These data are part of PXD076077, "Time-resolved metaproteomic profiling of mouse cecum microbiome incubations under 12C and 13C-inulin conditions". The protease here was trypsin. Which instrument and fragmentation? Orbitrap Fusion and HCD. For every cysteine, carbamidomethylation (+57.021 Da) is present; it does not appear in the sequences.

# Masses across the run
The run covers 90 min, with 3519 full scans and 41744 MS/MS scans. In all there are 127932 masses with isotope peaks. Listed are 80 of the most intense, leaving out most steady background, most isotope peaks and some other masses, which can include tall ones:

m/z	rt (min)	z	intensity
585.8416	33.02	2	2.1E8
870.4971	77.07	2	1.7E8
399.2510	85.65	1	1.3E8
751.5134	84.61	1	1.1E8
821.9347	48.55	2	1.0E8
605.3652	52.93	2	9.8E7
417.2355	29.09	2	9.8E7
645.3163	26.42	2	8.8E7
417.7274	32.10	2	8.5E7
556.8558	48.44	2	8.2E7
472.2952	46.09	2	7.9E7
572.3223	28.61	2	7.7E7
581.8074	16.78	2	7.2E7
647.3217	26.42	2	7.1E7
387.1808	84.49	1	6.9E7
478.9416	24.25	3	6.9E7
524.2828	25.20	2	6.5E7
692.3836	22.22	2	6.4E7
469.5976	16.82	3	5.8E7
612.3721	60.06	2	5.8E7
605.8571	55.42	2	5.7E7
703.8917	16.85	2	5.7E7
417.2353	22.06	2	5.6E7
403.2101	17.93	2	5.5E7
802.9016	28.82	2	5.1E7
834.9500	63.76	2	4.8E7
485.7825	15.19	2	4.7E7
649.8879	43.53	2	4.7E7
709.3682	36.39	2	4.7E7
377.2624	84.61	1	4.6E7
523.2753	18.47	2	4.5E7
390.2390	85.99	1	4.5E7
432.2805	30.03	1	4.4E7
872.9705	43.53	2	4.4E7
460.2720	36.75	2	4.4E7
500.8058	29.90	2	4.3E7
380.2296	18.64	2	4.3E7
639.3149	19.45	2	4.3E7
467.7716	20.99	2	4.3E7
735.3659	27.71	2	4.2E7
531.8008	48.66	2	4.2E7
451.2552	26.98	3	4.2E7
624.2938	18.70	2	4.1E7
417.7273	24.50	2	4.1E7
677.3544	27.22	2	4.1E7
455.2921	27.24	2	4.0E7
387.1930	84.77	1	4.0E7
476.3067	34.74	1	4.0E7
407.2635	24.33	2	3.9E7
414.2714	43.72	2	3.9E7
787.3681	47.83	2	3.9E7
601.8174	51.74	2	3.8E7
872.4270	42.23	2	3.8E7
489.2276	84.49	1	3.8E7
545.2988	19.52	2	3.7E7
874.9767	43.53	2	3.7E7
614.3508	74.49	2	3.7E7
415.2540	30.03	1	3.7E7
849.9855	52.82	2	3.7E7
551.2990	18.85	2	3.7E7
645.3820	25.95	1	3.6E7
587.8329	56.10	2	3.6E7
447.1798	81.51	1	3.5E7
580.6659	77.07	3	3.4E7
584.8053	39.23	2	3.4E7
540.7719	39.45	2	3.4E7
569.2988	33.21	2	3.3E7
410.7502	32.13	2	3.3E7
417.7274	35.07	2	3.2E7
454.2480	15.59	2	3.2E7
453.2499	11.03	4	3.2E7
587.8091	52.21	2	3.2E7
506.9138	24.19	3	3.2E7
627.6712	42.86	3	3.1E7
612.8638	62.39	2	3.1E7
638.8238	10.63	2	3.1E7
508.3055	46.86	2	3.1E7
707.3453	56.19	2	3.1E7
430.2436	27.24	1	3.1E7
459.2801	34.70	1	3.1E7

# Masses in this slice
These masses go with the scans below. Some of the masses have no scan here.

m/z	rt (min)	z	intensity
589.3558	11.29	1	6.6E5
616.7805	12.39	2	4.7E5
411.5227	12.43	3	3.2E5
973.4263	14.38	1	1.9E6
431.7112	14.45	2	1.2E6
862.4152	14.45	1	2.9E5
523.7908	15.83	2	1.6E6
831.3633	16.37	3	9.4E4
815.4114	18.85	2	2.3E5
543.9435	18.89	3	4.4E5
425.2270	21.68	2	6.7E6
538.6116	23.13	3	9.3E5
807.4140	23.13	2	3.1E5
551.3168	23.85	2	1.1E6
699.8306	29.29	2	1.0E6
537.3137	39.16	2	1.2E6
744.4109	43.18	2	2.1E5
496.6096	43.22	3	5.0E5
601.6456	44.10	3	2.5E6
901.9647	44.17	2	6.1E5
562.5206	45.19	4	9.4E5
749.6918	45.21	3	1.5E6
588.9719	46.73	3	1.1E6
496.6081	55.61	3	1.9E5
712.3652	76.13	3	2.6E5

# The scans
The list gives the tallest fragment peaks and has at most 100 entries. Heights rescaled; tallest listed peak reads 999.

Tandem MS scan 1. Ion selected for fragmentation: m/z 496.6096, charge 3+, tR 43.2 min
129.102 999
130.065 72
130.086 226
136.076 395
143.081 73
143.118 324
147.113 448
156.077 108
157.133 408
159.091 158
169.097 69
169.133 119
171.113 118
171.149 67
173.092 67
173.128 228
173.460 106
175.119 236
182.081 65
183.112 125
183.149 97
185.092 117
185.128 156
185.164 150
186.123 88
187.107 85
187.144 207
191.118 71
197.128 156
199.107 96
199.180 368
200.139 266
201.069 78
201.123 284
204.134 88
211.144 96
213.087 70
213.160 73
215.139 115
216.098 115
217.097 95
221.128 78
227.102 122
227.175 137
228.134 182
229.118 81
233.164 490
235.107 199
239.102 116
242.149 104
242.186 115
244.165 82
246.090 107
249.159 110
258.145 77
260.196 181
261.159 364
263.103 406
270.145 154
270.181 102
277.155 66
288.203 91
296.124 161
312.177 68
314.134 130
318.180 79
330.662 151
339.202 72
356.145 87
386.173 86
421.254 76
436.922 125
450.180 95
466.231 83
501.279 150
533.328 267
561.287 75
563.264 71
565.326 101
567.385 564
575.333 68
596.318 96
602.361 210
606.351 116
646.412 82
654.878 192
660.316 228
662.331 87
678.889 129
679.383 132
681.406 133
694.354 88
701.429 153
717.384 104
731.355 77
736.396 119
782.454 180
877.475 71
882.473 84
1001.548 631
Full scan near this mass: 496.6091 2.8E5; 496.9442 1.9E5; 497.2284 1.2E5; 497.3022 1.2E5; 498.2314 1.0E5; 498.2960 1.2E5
Interpreted peaks: y1-H2O at 129.10 | y9 at 1001.55 | y1 at 147.11 | y5 at 533.33 | y1-NH3 at 130.09 | y2 at 260.20 | y9++ at 501.28 | y12++ at 678.89 | y2-H2O at 242.19 | y4-NH3++ at 215.14 | b2 at 246.09 | y10++ at 565.33 | y6 at 646.41
Hits: {"MNLKPEEISSVIK": "confident, 99%"}

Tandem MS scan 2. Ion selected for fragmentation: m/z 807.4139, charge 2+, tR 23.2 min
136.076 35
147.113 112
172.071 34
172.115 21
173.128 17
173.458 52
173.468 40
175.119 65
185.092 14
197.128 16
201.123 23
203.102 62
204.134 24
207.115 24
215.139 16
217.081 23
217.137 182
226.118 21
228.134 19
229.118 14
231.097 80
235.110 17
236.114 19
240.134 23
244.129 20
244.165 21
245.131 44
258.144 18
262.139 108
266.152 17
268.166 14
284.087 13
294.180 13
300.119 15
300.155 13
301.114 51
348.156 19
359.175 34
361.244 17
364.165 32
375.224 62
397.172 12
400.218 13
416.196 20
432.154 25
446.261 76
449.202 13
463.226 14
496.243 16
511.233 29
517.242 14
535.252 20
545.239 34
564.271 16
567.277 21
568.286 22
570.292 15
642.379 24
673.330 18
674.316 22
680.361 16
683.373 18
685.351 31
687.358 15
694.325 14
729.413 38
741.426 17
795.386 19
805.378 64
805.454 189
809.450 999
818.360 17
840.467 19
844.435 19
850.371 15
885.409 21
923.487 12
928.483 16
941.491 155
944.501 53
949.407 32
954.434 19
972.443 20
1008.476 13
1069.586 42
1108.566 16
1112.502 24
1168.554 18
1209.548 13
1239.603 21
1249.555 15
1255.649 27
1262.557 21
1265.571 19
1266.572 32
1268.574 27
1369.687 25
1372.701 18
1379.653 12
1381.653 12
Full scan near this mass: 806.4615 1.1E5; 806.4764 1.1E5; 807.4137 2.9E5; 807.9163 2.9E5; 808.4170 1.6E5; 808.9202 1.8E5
Interpreted peaks: a2 at 217.14 | y9 at 941.49 | y1 at 147.11 | y2 at 262.14 | y4 at 446.26 | y3 at 375.22 | int NGE at 301.11 | b2 at 245.13 | y10 at 1069.59 | y7 at 729.41 | b3 at 359.18 | b5 at 545.24 | y13++ at 685.35 | y12 at 1255.65 | y13 at 1369.69 | y6 at 642.38 | b8 at 885.41 | b12 at 1239.60 | int PDSPVA at 567.28 | b4 at 416.20 | b9 at 972.44 | b10++ at 535.25 | y2-H2O at 244.13 | b9-H2O at 954.43 | y8 at 844.44 | b6 at 673.33 | b11 at 1168.55 | int PDSPV at 496.24 | int PDS at 300.12 | int PVA at 268.17 | a5 at 517.24 | int ALD at 300.16 | int PDSP at 397.17 | y9-H2O at 923.49
Hits: {"MINGEKPDSPVALDK": "confident, 99%"}

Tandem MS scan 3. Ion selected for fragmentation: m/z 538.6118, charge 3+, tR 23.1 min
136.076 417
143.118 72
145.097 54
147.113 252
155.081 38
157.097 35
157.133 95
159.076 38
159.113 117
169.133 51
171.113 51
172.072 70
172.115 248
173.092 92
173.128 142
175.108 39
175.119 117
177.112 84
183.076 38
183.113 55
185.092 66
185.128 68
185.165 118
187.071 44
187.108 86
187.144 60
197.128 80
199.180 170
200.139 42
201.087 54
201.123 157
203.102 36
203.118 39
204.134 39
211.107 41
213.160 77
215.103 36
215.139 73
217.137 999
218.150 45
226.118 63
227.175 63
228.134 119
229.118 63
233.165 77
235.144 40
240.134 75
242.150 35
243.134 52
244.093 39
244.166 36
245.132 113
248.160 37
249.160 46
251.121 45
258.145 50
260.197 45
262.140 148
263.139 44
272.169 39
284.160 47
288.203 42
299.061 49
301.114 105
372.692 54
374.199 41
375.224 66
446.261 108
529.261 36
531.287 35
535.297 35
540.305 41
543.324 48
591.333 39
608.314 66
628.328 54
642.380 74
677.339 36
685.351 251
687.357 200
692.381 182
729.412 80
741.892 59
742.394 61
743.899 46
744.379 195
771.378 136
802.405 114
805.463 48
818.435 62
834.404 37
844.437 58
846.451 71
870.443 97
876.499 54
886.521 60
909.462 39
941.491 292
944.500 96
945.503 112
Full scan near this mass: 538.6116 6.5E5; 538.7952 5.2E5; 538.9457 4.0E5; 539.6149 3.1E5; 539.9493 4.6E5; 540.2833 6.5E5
Same neutral mass as scan 2, in a different charge state and at about the same time. Shared peaks include scan 2's y2, y3, y4, y6, y7, y8, y9 and y13++.
Interpreted peaks: a2 at 217.14 | y9 at 941.49 | y1 at 147.11 | y13++ at 685.35 | y2 at 262.14 | b2 at 245.13 | y4 at 446.26 | int NGE at 301.11 | y7 at 729.41 | y6 at 642.38 | y3 at 375.22 | y14++ isotope at 742.39 | y14++ at 741.89 | y8 at 844.44 | y12++ at 628.33 | int SPV at 284.16 | y10++ at 535.30
Hits: {"MINGEKPDSPVALDK": "confident, 99%"}

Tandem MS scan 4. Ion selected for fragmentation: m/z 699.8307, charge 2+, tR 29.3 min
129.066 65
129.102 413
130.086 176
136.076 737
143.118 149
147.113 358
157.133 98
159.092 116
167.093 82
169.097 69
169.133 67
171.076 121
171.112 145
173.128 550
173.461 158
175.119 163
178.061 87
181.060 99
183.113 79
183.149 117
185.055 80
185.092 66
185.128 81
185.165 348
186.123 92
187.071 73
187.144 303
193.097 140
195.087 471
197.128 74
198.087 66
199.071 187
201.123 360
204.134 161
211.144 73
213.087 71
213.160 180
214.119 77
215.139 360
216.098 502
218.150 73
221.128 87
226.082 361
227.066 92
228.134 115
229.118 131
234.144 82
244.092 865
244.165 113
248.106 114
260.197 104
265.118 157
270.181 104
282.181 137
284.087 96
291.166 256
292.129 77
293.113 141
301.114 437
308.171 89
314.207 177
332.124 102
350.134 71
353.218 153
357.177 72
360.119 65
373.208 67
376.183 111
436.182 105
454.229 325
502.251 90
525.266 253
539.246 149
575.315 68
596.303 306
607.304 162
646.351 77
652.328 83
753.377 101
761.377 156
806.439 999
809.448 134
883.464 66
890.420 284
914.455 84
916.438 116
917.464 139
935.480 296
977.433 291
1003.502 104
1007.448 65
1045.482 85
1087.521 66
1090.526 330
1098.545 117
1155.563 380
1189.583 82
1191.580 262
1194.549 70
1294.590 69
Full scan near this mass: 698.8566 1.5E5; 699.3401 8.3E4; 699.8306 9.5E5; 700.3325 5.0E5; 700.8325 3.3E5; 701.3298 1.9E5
Interpreted peaks: y8 at 806.44 | b2 at 244.09 | Imm-Y at 136.08 | a2 at 216.10 | b3 at 301.11 | y1-H2O at 129.10 | y11 at 1155.56 | b2-H2O at 226.08 | y1 at 147.11 | y4 at 454.23 | y6 at 596.30 | y9 at 935.48 | y3 at 291.17 | y5 at 525.27 | y1-NH3 at 130.09 | y2 at 204.13 | int PIAA at 353.22 | y9-H2O at 917.46 | int PIA at 282.18 | y10 at 1098.55 | int EGY-H2O at 332.12 | b3-NH3 at 284.09 | b2-NH3 at 227.07 | y2-H2O at 186.12 | int EGY at 350.13
Hits: {"NEGYEPIAAYSGK": "confident, 99%"}

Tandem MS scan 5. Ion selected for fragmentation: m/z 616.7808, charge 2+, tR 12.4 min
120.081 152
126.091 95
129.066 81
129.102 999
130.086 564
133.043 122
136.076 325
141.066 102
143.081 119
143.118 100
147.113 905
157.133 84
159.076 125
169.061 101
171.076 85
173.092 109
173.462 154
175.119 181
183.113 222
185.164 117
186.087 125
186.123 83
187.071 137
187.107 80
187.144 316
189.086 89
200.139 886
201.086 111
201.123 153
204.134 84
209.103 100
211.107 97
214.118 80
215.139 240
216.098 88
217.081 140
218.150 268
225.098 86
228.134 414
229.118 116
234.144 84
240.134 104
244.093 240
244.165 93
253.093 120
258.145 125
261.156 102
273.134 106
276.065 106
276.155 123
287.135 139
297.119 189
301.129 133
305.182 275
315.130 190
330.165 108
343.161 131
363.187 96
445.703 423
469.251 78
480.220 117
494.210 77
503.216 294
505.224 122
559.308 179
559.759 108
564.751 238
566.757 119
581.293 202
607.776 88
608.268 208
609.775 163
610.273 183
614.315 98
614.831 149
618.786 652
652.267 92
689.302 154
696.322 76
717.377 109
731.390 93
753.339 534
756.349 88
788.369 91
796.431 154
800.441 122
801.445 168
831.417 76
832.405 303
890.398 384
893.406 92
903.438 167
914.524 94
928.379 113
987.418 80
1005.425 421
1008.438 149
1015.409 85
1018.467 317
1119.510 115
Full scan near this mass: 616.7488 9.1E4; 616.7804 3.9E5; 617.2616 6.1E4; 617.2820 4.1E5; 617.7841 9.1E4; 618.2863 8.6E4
Interpreted peaks: y1-H2O at 129.10 | y1 at 147.11 | a2 at 200.14 | y1-NH3 at 130.09 | y7 at 753.34 | y8++ at 445.70 | y9 at 1005.43 | b2 at 228.13 | y8 at 890.40 | y9++ at 503.22 | y3 at 305.18 | y2 at 218.15 | parent-NH3++ at 608.27 | y5 at 581.29 | y2-NH3 at 201.12 | Imm-F at 120.08 | b3 at 343.16 | b4 at 480.22 | b8 at 928.38 | y10++ at 559.76 | b2-NH3 at 211.11 | b6 at 652.27 | parent-H2O++ at 607.78 | b9 at 1015.41 | y9-H2O at 987.42 | y9-H2O++ at 494.21 | y6 at 696.32
Hits: {"NLDHGDFESAK": "confident, 99%"}

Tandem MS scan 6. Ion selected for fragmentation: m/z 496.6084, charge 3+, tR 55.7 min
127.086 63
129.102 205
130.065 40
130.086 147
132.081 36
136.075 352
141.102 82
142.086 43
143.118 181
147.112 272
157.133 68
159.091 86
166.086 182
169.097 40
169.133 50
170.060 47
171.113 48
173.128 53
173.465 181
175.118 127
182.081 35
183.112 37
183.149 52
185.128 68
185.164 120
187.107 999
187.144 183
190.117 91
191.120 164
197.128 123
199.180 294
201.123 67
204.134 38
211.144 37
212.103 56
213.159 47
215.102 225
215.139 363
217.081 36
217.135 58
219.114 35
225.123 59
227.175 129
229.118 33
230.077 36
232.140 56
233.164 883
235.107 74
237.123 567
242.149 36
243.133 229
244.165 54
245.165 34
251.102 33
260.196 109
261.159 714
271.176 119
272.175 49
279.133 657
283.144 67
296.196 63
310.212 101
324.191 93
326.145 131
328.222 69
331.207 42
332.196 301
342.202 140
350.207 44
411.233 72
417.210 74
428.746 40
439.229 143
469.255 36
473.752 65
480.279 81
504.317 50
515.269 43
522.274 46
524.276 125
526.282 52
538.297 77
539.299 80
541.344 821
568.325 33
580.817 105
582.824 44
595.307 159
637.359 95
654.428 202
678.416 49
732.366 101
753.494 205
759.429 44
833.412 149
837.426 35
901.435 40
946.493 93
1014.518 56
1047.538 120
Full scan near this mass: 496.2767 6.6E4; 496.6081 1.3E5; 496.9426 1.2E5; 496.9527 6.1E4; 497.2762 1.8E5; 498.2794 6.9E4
Interpreted peaks: a2 at 187.11 | Imm-Y at 136.08 | y1 at 147.11 | b2 at 215.10 | y1-H2O at 129.10 | y5 at 595.31 | y7 at 833.41 | y1-NH3 at 130.09 | y9++ at 524.28 | y9 at 1047.54 | y2 at 260.20 | y10++ at 580.82 | y6 at 732.37 | int LLT-H2O at 310.21 | y11++ at 637.36 | y8 at 946.49 | y4 at 480.28 | y7++ at 417.21 | int LLT at 328.22 | y8++ at 473.75 | y9-H2O++ at 515.27
Hits: {"DVLLTLTHN(+0.98)GYIK": "confident, 99%"}

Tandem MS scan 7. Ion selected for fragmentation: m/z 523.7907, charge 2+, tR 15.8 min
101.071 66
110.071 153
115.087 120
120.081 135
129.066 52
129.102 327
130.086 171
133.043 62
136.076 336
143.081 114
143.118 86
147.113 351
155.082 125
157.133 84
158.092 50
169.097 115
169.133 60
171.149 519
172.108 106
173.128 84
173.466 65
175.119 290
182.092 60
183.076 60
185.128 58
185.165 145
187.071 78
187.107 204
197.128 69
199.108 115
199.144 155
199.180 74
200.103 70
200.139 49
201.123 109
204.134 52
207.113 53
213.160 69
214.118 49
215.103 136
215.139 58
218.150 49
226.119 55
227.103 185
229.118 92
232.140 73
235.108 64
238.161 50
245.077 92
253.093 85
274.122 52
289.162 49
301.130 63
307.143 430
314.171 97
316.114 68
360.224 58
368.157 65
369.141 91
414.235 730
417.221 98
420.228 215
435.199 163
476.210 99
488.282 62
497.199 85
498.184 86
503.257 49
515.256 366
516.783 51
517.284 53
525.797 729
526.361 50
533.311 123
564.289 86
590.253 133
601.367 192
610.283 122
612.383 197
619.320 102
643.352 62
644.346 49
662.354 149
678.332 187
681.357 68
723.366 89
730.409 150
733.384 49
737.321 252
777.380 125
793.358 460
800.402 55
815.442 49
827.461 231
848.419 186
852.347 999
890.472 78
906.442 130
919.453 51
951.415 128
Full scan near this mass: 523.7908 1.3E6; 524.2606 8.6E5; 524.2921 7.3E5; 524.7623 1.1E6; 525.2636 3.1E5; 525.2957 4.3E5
Interpreted peaks: Imm-Y at 136.08 | y1 at 175.12 | y6 at 612.38 | b3 at 435.20 | b5 at 619.32 | y8 at 890.47 | y2 at 232.14 | y1-NH3 at 158.09 | b7 at 815.44
Hits: {"RYDLAPVGR": "fairly confident, 90%"}

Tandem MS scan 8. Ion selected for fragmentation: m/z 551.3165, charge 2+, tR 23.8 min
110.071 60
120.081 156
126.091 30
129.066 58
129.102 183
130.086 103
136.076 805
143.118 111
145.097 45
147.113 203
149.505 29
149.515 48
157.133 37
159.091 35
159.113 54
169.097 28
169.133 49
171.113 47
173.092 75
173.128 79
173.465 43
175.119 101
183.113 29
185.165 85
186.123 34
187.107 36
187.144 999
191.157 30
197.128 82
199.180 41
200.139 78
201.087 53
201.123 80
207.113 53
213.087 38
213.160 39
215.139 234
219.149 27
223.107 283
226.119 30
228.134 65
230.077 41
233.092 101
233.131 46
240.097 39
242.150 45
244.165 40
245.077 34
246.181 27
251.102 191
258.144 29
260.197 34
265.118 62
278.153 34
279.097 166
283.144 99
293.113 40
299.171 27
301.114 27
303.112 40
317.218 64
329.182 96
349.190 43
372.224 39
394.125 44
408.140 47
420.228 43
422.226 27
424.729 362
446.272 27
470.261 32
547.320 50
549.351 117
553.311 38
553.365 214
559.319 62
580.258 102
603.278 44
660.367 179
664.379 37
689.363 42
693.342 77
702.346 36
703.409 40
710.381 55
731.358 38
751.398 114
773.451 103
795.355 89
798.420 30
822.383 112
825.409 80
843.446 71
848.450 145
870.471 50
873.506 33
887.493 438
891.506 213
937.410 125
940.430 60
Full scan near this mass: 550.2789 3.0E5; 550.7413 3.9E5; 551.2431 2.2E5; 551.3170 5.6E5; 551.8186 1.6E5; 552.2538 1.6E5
Interpreted peaks: a2 at 187.14 | y8 at 887.49 | b2 at 215.14 | y1 at 147.11 | y1-H2O at 129.10 | y6 at 660.37 | y1-NH3 at 130.09 | y7 at 773.45 | b3 at 329.18 | b2-H2O at 197.13 | b8-NH3 at 825.41 | y3 at 317.22 | y5 at 559.32 | y8-NH3 at 870.47 | y2 at 260.20 | int QGI at 299.17
Hits: {"TINLTNQGIK": "confident, 99%"}

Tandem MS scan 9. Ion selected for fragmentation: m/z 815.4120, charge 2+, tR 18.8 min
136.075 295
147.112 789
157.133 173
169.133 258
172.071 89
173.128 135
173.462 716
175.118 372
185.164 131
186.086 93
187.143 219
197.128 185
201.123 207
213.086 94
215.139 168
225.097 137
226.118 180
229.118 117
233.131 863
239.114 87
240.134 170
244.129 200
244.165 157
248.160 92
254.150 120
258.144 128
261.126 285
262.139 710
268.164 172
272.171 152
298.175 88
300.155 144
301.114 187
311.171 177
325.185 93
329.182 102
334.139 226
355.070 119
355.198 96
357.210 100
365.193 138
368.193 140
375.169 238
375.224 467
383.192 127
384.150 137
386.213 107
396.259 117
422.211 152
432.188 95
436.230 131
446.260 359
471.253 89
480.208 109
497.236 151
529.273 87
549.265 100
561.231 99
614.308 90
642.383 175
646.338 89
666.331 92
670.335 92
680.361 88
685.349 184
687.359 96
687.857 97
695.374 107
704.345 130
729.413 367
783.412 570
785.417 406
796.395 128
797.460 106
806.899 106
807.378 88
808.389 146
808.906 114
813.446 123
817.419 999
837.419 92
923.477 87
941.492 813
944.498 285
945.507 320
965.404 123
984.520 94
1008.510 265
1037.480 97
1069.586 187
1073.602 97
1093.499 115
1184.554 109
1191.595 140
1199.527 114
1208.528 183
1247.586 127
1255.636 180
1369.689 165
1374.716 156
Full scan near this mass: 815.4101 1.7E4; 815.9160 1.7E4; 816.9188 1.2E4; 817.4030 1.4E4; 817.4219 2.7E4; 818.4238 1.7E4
Against scan 3, the neutral mass is about 16.00 Da heavier. The peaks in common include that scan's y1, y2, y3, y4, y6, y7, y9 and y13++. Shifted by that mass: that scan's b2 to 261.13.
Interpreted peaks: a2 at 233.13 | y9 at 941.49 | y1 at 147.11 | y2 at 262.14 | parent-CH4SO++ at 783.41 | y3 at 375.22 | y7 at 729.41 | y4 at 446.26 | b2 at 261.13 | b3 at 375.17 | y2-H2O at 244.13 | y10 at 1069.59 | int NGE at 301.11 | b2-CH4SO at 197.13 | y13++ at 685.35 | b3-CH4SO at 311.17 | y6 at 642.38 | int PVA at 268.16 | y13 at 1369.69 | b5-CH4SO at 497.24 | int ALD at 300.16 | b12-CH4SO at 1191.60 | b4-CH4SO at 368.19 | b11 at 1184.55 | parent-NH3++ at 806.90 | y3-H2O at 357.21 | b5 at 561.23 | int EKP at 355.20 | b4 at 432.19 | y9++ at 471.25 | y9-H2O at 923.48
Hits: {"M(+15.99)INGEKPDSPVALDK": "confident, 99%"}

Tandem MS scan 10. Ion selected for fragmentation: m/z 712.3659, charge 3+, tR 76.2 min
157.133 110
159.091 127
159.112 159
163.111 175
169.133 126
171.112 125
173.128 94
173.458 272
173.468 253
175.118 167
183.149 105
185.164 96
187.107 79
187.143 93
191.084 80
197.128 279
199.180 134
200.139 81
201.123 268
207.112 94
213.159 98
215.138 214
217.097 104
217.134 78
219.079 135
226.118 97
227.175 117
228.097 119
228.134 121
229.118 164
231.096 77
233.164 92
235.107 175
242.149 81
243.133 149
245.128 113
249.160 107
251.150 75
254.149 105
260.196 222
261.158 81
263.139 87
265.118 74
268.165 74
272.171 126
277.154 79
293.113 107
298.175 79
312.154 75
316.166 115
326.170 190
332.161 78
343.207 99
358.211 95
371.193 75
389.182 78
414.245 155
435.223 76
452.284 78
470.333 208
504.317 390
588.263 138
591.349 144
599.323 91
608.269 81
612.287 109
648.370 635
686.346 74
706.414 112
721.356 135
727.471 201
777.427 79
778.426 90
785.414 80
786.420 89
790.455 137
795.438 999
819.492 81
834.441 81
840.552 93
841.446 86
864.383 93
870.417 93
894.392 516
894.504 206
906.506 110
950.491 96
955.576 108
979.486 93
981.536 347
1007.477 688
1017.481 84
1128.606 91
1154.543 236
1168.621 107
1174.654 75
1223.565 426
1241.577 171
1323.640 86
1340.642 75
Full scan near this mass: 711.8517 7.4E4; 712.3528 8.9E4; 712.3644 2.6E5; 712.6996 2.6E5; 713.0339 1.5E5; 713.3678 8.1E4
Interpreted peaks: y7 at 795.44 | b10 at 1007.48 | y6 at 648.37 | b9 at 894.39 | b12-H2O at 1223.57 | y4 at 504.32 | y9 at 981.54 | b11 at 1154.54 | y2 at 260.20 | y8 at 894.50 | b12 at 1241.58 | y5 at 591.35 | b2 at 171.11 | b12-H2O++ at 612.29 | int PFL at 358.21 | a10 at 979.49 | y10 at 1128.61 | y7-H2O at 777.43 | int SPF at 332.16 | int FGSP at 389.18 | b13 at 1340.64
Hits: {"AVIGDHGDEIFSVFGSPFLK": "confident, 99%"}

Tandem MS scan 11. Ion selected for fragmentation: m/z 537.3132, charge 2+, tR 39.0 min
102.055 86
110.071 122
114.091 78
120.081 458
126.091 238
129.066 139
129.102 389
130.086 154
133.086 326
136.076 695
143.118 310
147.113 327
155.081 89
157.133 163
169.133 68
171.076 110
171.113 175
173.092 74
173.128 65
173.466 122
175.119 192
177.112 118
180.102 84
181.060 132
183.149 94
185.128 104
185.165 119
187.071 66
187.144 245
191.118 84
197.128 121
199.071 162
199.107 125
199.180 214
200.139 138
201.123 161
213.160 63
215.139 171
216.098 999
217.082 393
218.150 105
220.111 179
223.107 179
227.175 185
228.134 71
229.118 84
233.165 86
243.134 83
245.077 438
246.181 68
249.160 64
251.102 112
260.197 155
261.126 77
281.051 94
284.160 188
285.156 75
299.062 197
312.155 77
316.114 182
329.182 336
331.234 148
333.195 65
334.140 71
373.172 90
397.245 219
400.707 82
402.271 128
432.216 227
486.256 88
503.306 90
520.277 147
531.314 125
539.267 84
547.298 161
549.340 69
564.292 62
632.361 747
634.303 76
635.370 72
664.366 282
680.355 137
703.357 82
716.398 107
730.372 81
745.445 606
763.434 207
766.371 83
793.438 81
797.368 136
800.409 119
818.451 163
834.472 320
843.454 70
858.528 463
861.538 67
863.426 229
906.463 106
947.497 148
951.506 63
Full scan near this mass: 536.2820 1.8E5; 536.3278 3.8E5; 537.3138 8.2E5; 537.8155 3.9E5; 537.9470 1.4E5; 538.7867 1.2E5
Interpreted peaks: b2 at 216.10 | y6 at 632.36 | y7 at 745.45 | y8 at 858.53 | y1-H2O at 129.10 | b3 at 329.18 | y1 at 147.11 | b2-NH3 at 199.07 | y2 at 260.20 | y1-NH3 at 130.09 | y3 at 331.23 | y4 at 402.27 | y5 at 531.31 | int TEAA at 373.17 | Imm-E at 102.06 | b3-NH3 at 312.16
Hits: {"TNLLTEAALK": "confident, 99%"}

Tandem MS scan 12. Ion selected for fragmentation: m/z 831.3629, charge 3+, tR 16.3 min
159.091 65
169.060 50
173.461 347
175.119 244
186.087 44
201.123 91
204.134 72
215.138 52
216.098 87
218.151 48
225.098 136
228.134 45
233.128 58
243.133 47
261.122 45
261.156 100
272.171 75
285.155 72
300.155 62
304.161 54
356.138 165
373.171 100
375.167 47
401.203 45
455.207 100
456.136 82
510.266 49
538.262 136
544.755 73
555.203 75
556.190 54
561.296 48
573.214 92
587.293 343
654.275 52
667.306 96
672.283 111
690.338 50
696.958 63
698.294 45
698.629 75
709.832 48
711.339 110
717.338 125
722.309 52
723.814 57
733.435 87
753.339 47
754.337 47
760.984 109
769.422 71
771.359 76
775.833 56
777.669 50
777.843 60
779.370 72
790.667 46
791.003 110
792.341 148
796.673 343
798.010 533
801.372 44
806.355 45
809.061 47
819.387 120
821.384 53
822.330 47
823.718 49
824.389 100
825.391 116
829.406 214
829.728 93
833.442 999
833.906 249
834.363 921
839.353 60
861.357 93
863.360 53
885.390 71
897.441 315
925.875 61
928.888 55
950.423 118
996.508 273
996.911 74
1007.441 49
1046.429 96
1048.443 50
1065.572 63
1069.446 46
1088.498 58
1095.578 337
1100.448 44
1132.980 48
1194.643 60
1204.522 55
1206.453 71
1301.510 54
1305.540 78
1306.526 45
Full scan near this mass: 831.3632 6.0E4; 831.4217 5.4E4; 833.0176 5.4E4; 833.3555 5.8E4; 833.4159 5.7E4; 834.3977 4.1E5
Interpreted peaks: nothing assigned
Hits: unassigned

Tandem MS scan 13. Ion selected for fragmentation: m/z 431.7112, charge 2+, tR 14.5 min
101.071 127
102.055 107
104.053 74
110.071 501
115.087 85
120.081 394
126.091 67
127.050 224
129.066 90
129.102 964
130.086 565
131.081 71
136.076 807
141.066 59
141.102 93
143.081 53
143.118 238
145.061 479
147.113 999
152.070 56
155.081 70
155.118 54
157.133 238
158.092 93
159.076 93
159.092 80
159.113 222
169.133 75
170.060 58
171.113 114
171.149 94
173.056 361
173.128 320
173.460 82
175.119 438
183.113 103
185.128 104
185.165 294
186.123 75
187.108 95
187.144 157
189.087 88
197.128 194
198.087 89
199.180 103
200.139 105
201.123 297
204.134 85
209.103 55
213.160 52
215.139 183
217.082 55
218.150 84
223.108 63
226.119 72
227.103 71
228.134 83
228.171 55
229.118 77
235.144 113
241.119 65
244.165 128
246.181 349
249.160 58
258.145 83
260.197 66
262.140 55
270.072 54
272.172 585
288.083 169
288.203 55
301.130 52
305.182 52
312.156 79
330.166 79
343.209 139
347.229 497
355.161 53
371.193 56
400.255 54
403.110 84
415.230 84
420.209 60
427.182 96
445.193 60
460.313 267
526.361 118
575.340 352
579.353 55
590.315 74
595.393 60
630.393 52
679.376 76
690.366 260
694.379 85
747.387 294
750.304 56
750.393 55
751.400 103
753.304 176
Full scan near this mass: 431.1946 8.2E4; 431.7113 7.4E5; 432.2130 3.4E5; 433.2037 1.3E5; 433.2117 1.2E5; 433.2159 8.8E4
Interpreted peaks: y1 at 147.11 | y1-H2O at 129.10 | y1-NH3 at 130.09 | y3 at 347.23 | a2 at 145.06 | b2 at 173.06 | y5 at 575.34 | y2 at 246.18 | y7 at 747.39 | y4 at 460.31 | y6 at 690.37 | b3 at 288.08 | b4 at 403.11 | int DIT-H2O at 312.16 | int DIT at 330.17 | int DDIT at 445.19 | y2-H2O at 228.17 | b3-H2O at 270.07
Hits: {"N(+0.98)GDDITVK": "confident, 99%"}

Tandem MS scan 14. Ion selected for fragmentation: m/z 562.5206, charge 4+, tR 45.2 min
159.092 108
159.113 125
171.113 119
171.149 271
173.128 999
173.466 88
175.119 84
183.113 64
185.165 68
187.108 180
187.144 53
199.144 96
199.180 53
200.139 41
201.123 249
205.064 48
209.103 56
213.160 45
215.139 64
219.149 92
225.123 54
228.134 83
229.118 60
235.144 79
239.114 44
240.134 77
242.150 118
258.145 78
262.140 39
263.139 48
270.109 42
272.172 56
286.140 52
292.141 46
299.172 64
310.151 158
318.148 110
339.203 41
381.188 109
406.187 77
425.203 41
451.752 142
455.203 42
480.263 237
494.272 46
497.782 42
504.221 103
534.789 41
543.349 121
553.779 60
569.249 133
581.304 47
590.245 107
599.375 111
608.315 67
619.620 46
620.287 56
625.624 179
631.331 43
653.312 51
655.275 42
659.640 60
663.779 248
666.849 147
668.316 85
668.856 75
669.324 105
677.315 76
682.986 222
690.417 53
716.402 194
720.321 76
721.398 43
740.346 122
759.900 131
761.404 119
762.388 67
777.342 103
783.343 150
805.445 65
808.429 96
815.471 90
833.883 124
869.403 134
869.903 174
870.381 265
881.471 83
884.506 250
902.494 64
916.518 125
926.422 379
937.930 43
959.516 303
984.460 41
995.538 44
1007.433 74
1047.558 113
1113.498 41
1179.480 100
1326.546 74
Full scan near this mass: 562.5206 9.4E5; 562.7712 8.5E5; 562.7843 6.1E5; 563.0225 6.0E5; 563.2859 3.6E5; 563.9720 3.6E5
Interpreted peaks: a2 at 173.13 | y7 at 870.38 | b2 at 201.12 | y11++ at 663.78 | y18+++ at 682.99 | y16+++ at 625.62 | y15++ isotope at 869.90 | int ATH at 310.15 | y6 at 783.34 | y15++ at 869.40 | y4 at 569.25 | y14++ at 833.88 | int ATHA at 381.19 | y10++ at 590.25 | y13++ at 777.34 | y8++ at 504.22 | y10 at 1179.48 | b8 at 808.43 | y5 at 668.32 | y1 at 175.12 | y3 at 406.19 | y12++ at 720.32 | y8 at 1007.43 | y11 at 1326.55 | b2-H2O at 183.11 | int ALN at 299.17 | b6 at 581.30 | int ATH-H2O at 292.14 | y16++ at 937.93
Hits: {"TVATHALNIFGDHSDVYACR": "confident, 99%"}

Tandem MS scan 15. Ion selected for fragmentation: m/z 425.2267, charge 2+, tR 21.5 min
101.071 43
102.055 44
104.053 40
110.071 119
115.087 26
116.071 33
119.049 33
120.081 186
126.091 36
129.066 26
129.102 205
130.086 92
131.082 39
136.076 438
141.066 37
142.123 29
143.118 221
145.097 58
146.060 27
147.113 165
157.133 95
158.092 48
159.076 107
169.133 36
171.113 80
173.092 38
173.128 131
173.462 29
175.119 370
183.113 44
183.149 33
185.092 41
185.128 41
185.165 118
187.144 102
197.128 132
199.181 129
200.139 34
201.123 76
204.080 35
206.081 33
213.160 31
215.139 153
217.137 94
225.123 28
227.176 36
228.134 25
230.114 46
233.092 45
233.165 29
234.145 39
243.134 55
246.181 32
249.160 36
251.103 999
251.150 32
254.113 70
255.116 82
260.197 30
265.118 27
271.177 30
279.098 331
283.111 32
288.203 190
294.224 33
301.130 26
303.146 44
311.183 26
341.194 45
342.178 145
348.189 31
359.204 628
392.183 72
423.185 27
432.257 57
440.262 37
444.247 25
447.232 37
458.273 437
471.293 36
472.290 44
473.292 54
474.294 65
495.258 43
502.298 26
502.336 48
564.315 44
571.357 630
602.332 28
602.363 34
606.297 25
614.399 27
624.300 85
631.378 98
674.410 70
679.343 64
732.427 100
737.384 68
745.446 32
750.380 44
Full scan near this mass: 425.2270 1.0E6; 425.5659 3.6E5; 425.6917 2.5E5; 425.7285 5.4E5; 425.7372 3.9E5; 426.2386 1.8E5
Interpreted peaks: a2 at 251.10 | y5 at 571.36 | y3 at 359.20 | Imm-Y at 136.08 | y4 at 458.27 | y1 at 175.12 | b2 at 279.10 | y3-NH3 at 342.18 | int VP at 197.13 | int LV-CO at 185.17 | b3 at 392.18 | y1-NH3 at 158.09 | y3-H2O at 341.19 | int PS at 185.09 | y4-H2O at 440.26 | int VP-CO at 169.13 | int LV at 213.16
Hits: {"DYLVPSR": "doubtful, 25%"}

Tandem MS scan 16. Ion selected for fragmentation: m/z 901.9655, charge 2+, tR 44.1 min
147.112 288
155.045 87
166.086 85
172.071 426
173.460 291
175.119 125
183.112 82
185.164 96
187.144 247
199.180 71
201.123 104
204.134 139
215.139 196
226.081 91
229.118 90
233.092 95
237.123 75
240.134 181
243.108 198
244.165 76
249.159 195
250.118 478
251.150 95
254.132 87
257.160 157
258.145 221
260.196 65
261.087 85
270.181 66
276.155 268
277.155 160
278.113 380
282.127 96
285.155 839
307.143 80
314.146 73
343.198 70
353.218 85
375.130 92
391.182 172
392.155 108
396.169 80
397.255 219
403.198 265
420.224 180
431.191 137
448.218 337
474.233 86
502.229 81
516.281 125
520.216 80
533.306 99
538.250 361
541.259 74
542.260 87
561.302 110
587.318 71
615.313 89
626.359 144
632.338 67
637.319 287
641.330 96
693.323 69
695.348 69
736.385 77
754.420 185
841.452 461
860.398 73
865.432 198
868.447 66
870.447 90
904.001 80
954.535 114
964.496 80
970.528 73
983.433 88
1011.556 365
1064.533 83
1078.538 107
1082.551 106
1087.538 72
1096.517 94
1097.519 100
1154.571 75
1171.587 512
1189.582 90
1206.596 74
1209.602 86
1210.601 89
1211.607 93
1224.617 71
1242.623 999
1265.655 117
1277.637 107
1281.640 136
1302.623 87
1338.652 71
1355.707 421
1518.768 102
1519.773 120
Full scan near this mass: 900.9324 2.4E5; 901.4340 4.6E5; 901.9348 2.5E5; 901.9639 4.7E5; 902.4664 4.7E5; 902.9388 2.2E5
Interpreted peaks: y12 at 1242.62 | b3 at 285.16 | y11 at 1171.59 | y8 at 841.45 | b2 at 172.07 | y13 at 1355.71 | y10 at 1011.56 | b4 at 448.22 | y1 at 147.11 | int GIS at 258.15 | y3 at 397.26 | y7 at 754.42 | int GIS-H2O at 240.13 | a4 at 420.22 | a3 at 257.16 | y5 at 626.36 | b4-NH3 at 431.19 | y14 isotope at 1519.77 | y9 at 954.54 | b5 at 561.30 | y14 at 1518.77 | a5 at 533.31 | b6-NH3 at 615.31 | b2-NH3 at 155.05 | y12-H2O at 1224.62 | b6 at 632.34 | y2 at 260.20
Hits: {"GNLYIACGISGATQHLK": "confident, 99%"}

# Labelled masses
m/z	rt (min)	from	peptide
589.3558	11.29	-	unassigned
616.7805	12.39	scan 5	NLDHGDFESAK
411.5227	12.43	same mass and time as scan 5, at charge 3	NLDHGDFESAK
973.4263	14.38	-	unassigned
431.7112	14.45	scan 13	N(+0.98)GDDITVK
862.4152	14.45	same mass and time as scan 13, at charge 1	N(+0.98)GDDITVK
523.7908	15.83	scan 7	RYDLAPVGR
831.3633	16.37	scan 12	unassigned
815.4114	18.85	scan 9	M(+15.99)INGEKPDSPVALDK
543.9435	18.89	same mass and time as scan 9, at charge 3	M(+15.99)INGEKPDSPVALDK
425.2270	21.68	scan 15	DYLVPSR (only a guess)
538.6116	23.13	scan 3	MINGEKPDSPVALDK
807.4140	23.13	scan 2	MINGEKPDSPVALDK
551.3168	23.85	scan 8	TINLTNQGIK
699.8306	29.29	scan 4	NEGYEPIAAYSGK
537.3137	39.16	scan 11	TNLLTEAALK
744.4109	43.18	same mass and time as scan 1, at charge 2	MNLKPEEISSVIK
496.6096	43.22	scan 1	MNLKPEEISSVIK
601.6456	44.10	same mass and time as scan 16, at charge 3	GNLYIACGISGATQHLK
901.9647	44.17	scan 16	GNLYIACGISGATQHLK
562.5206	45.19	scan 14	TVATHALNIFGDHSDVYACR
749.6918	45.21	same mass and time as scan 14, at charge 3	TVATHALNIFGDHSDVYACR
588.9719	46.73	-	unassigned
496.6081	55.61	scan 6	DVLLTLTHN(+0.98)GYIK
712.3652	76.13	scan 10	AVIGDHGDEIFSVFGSPFLK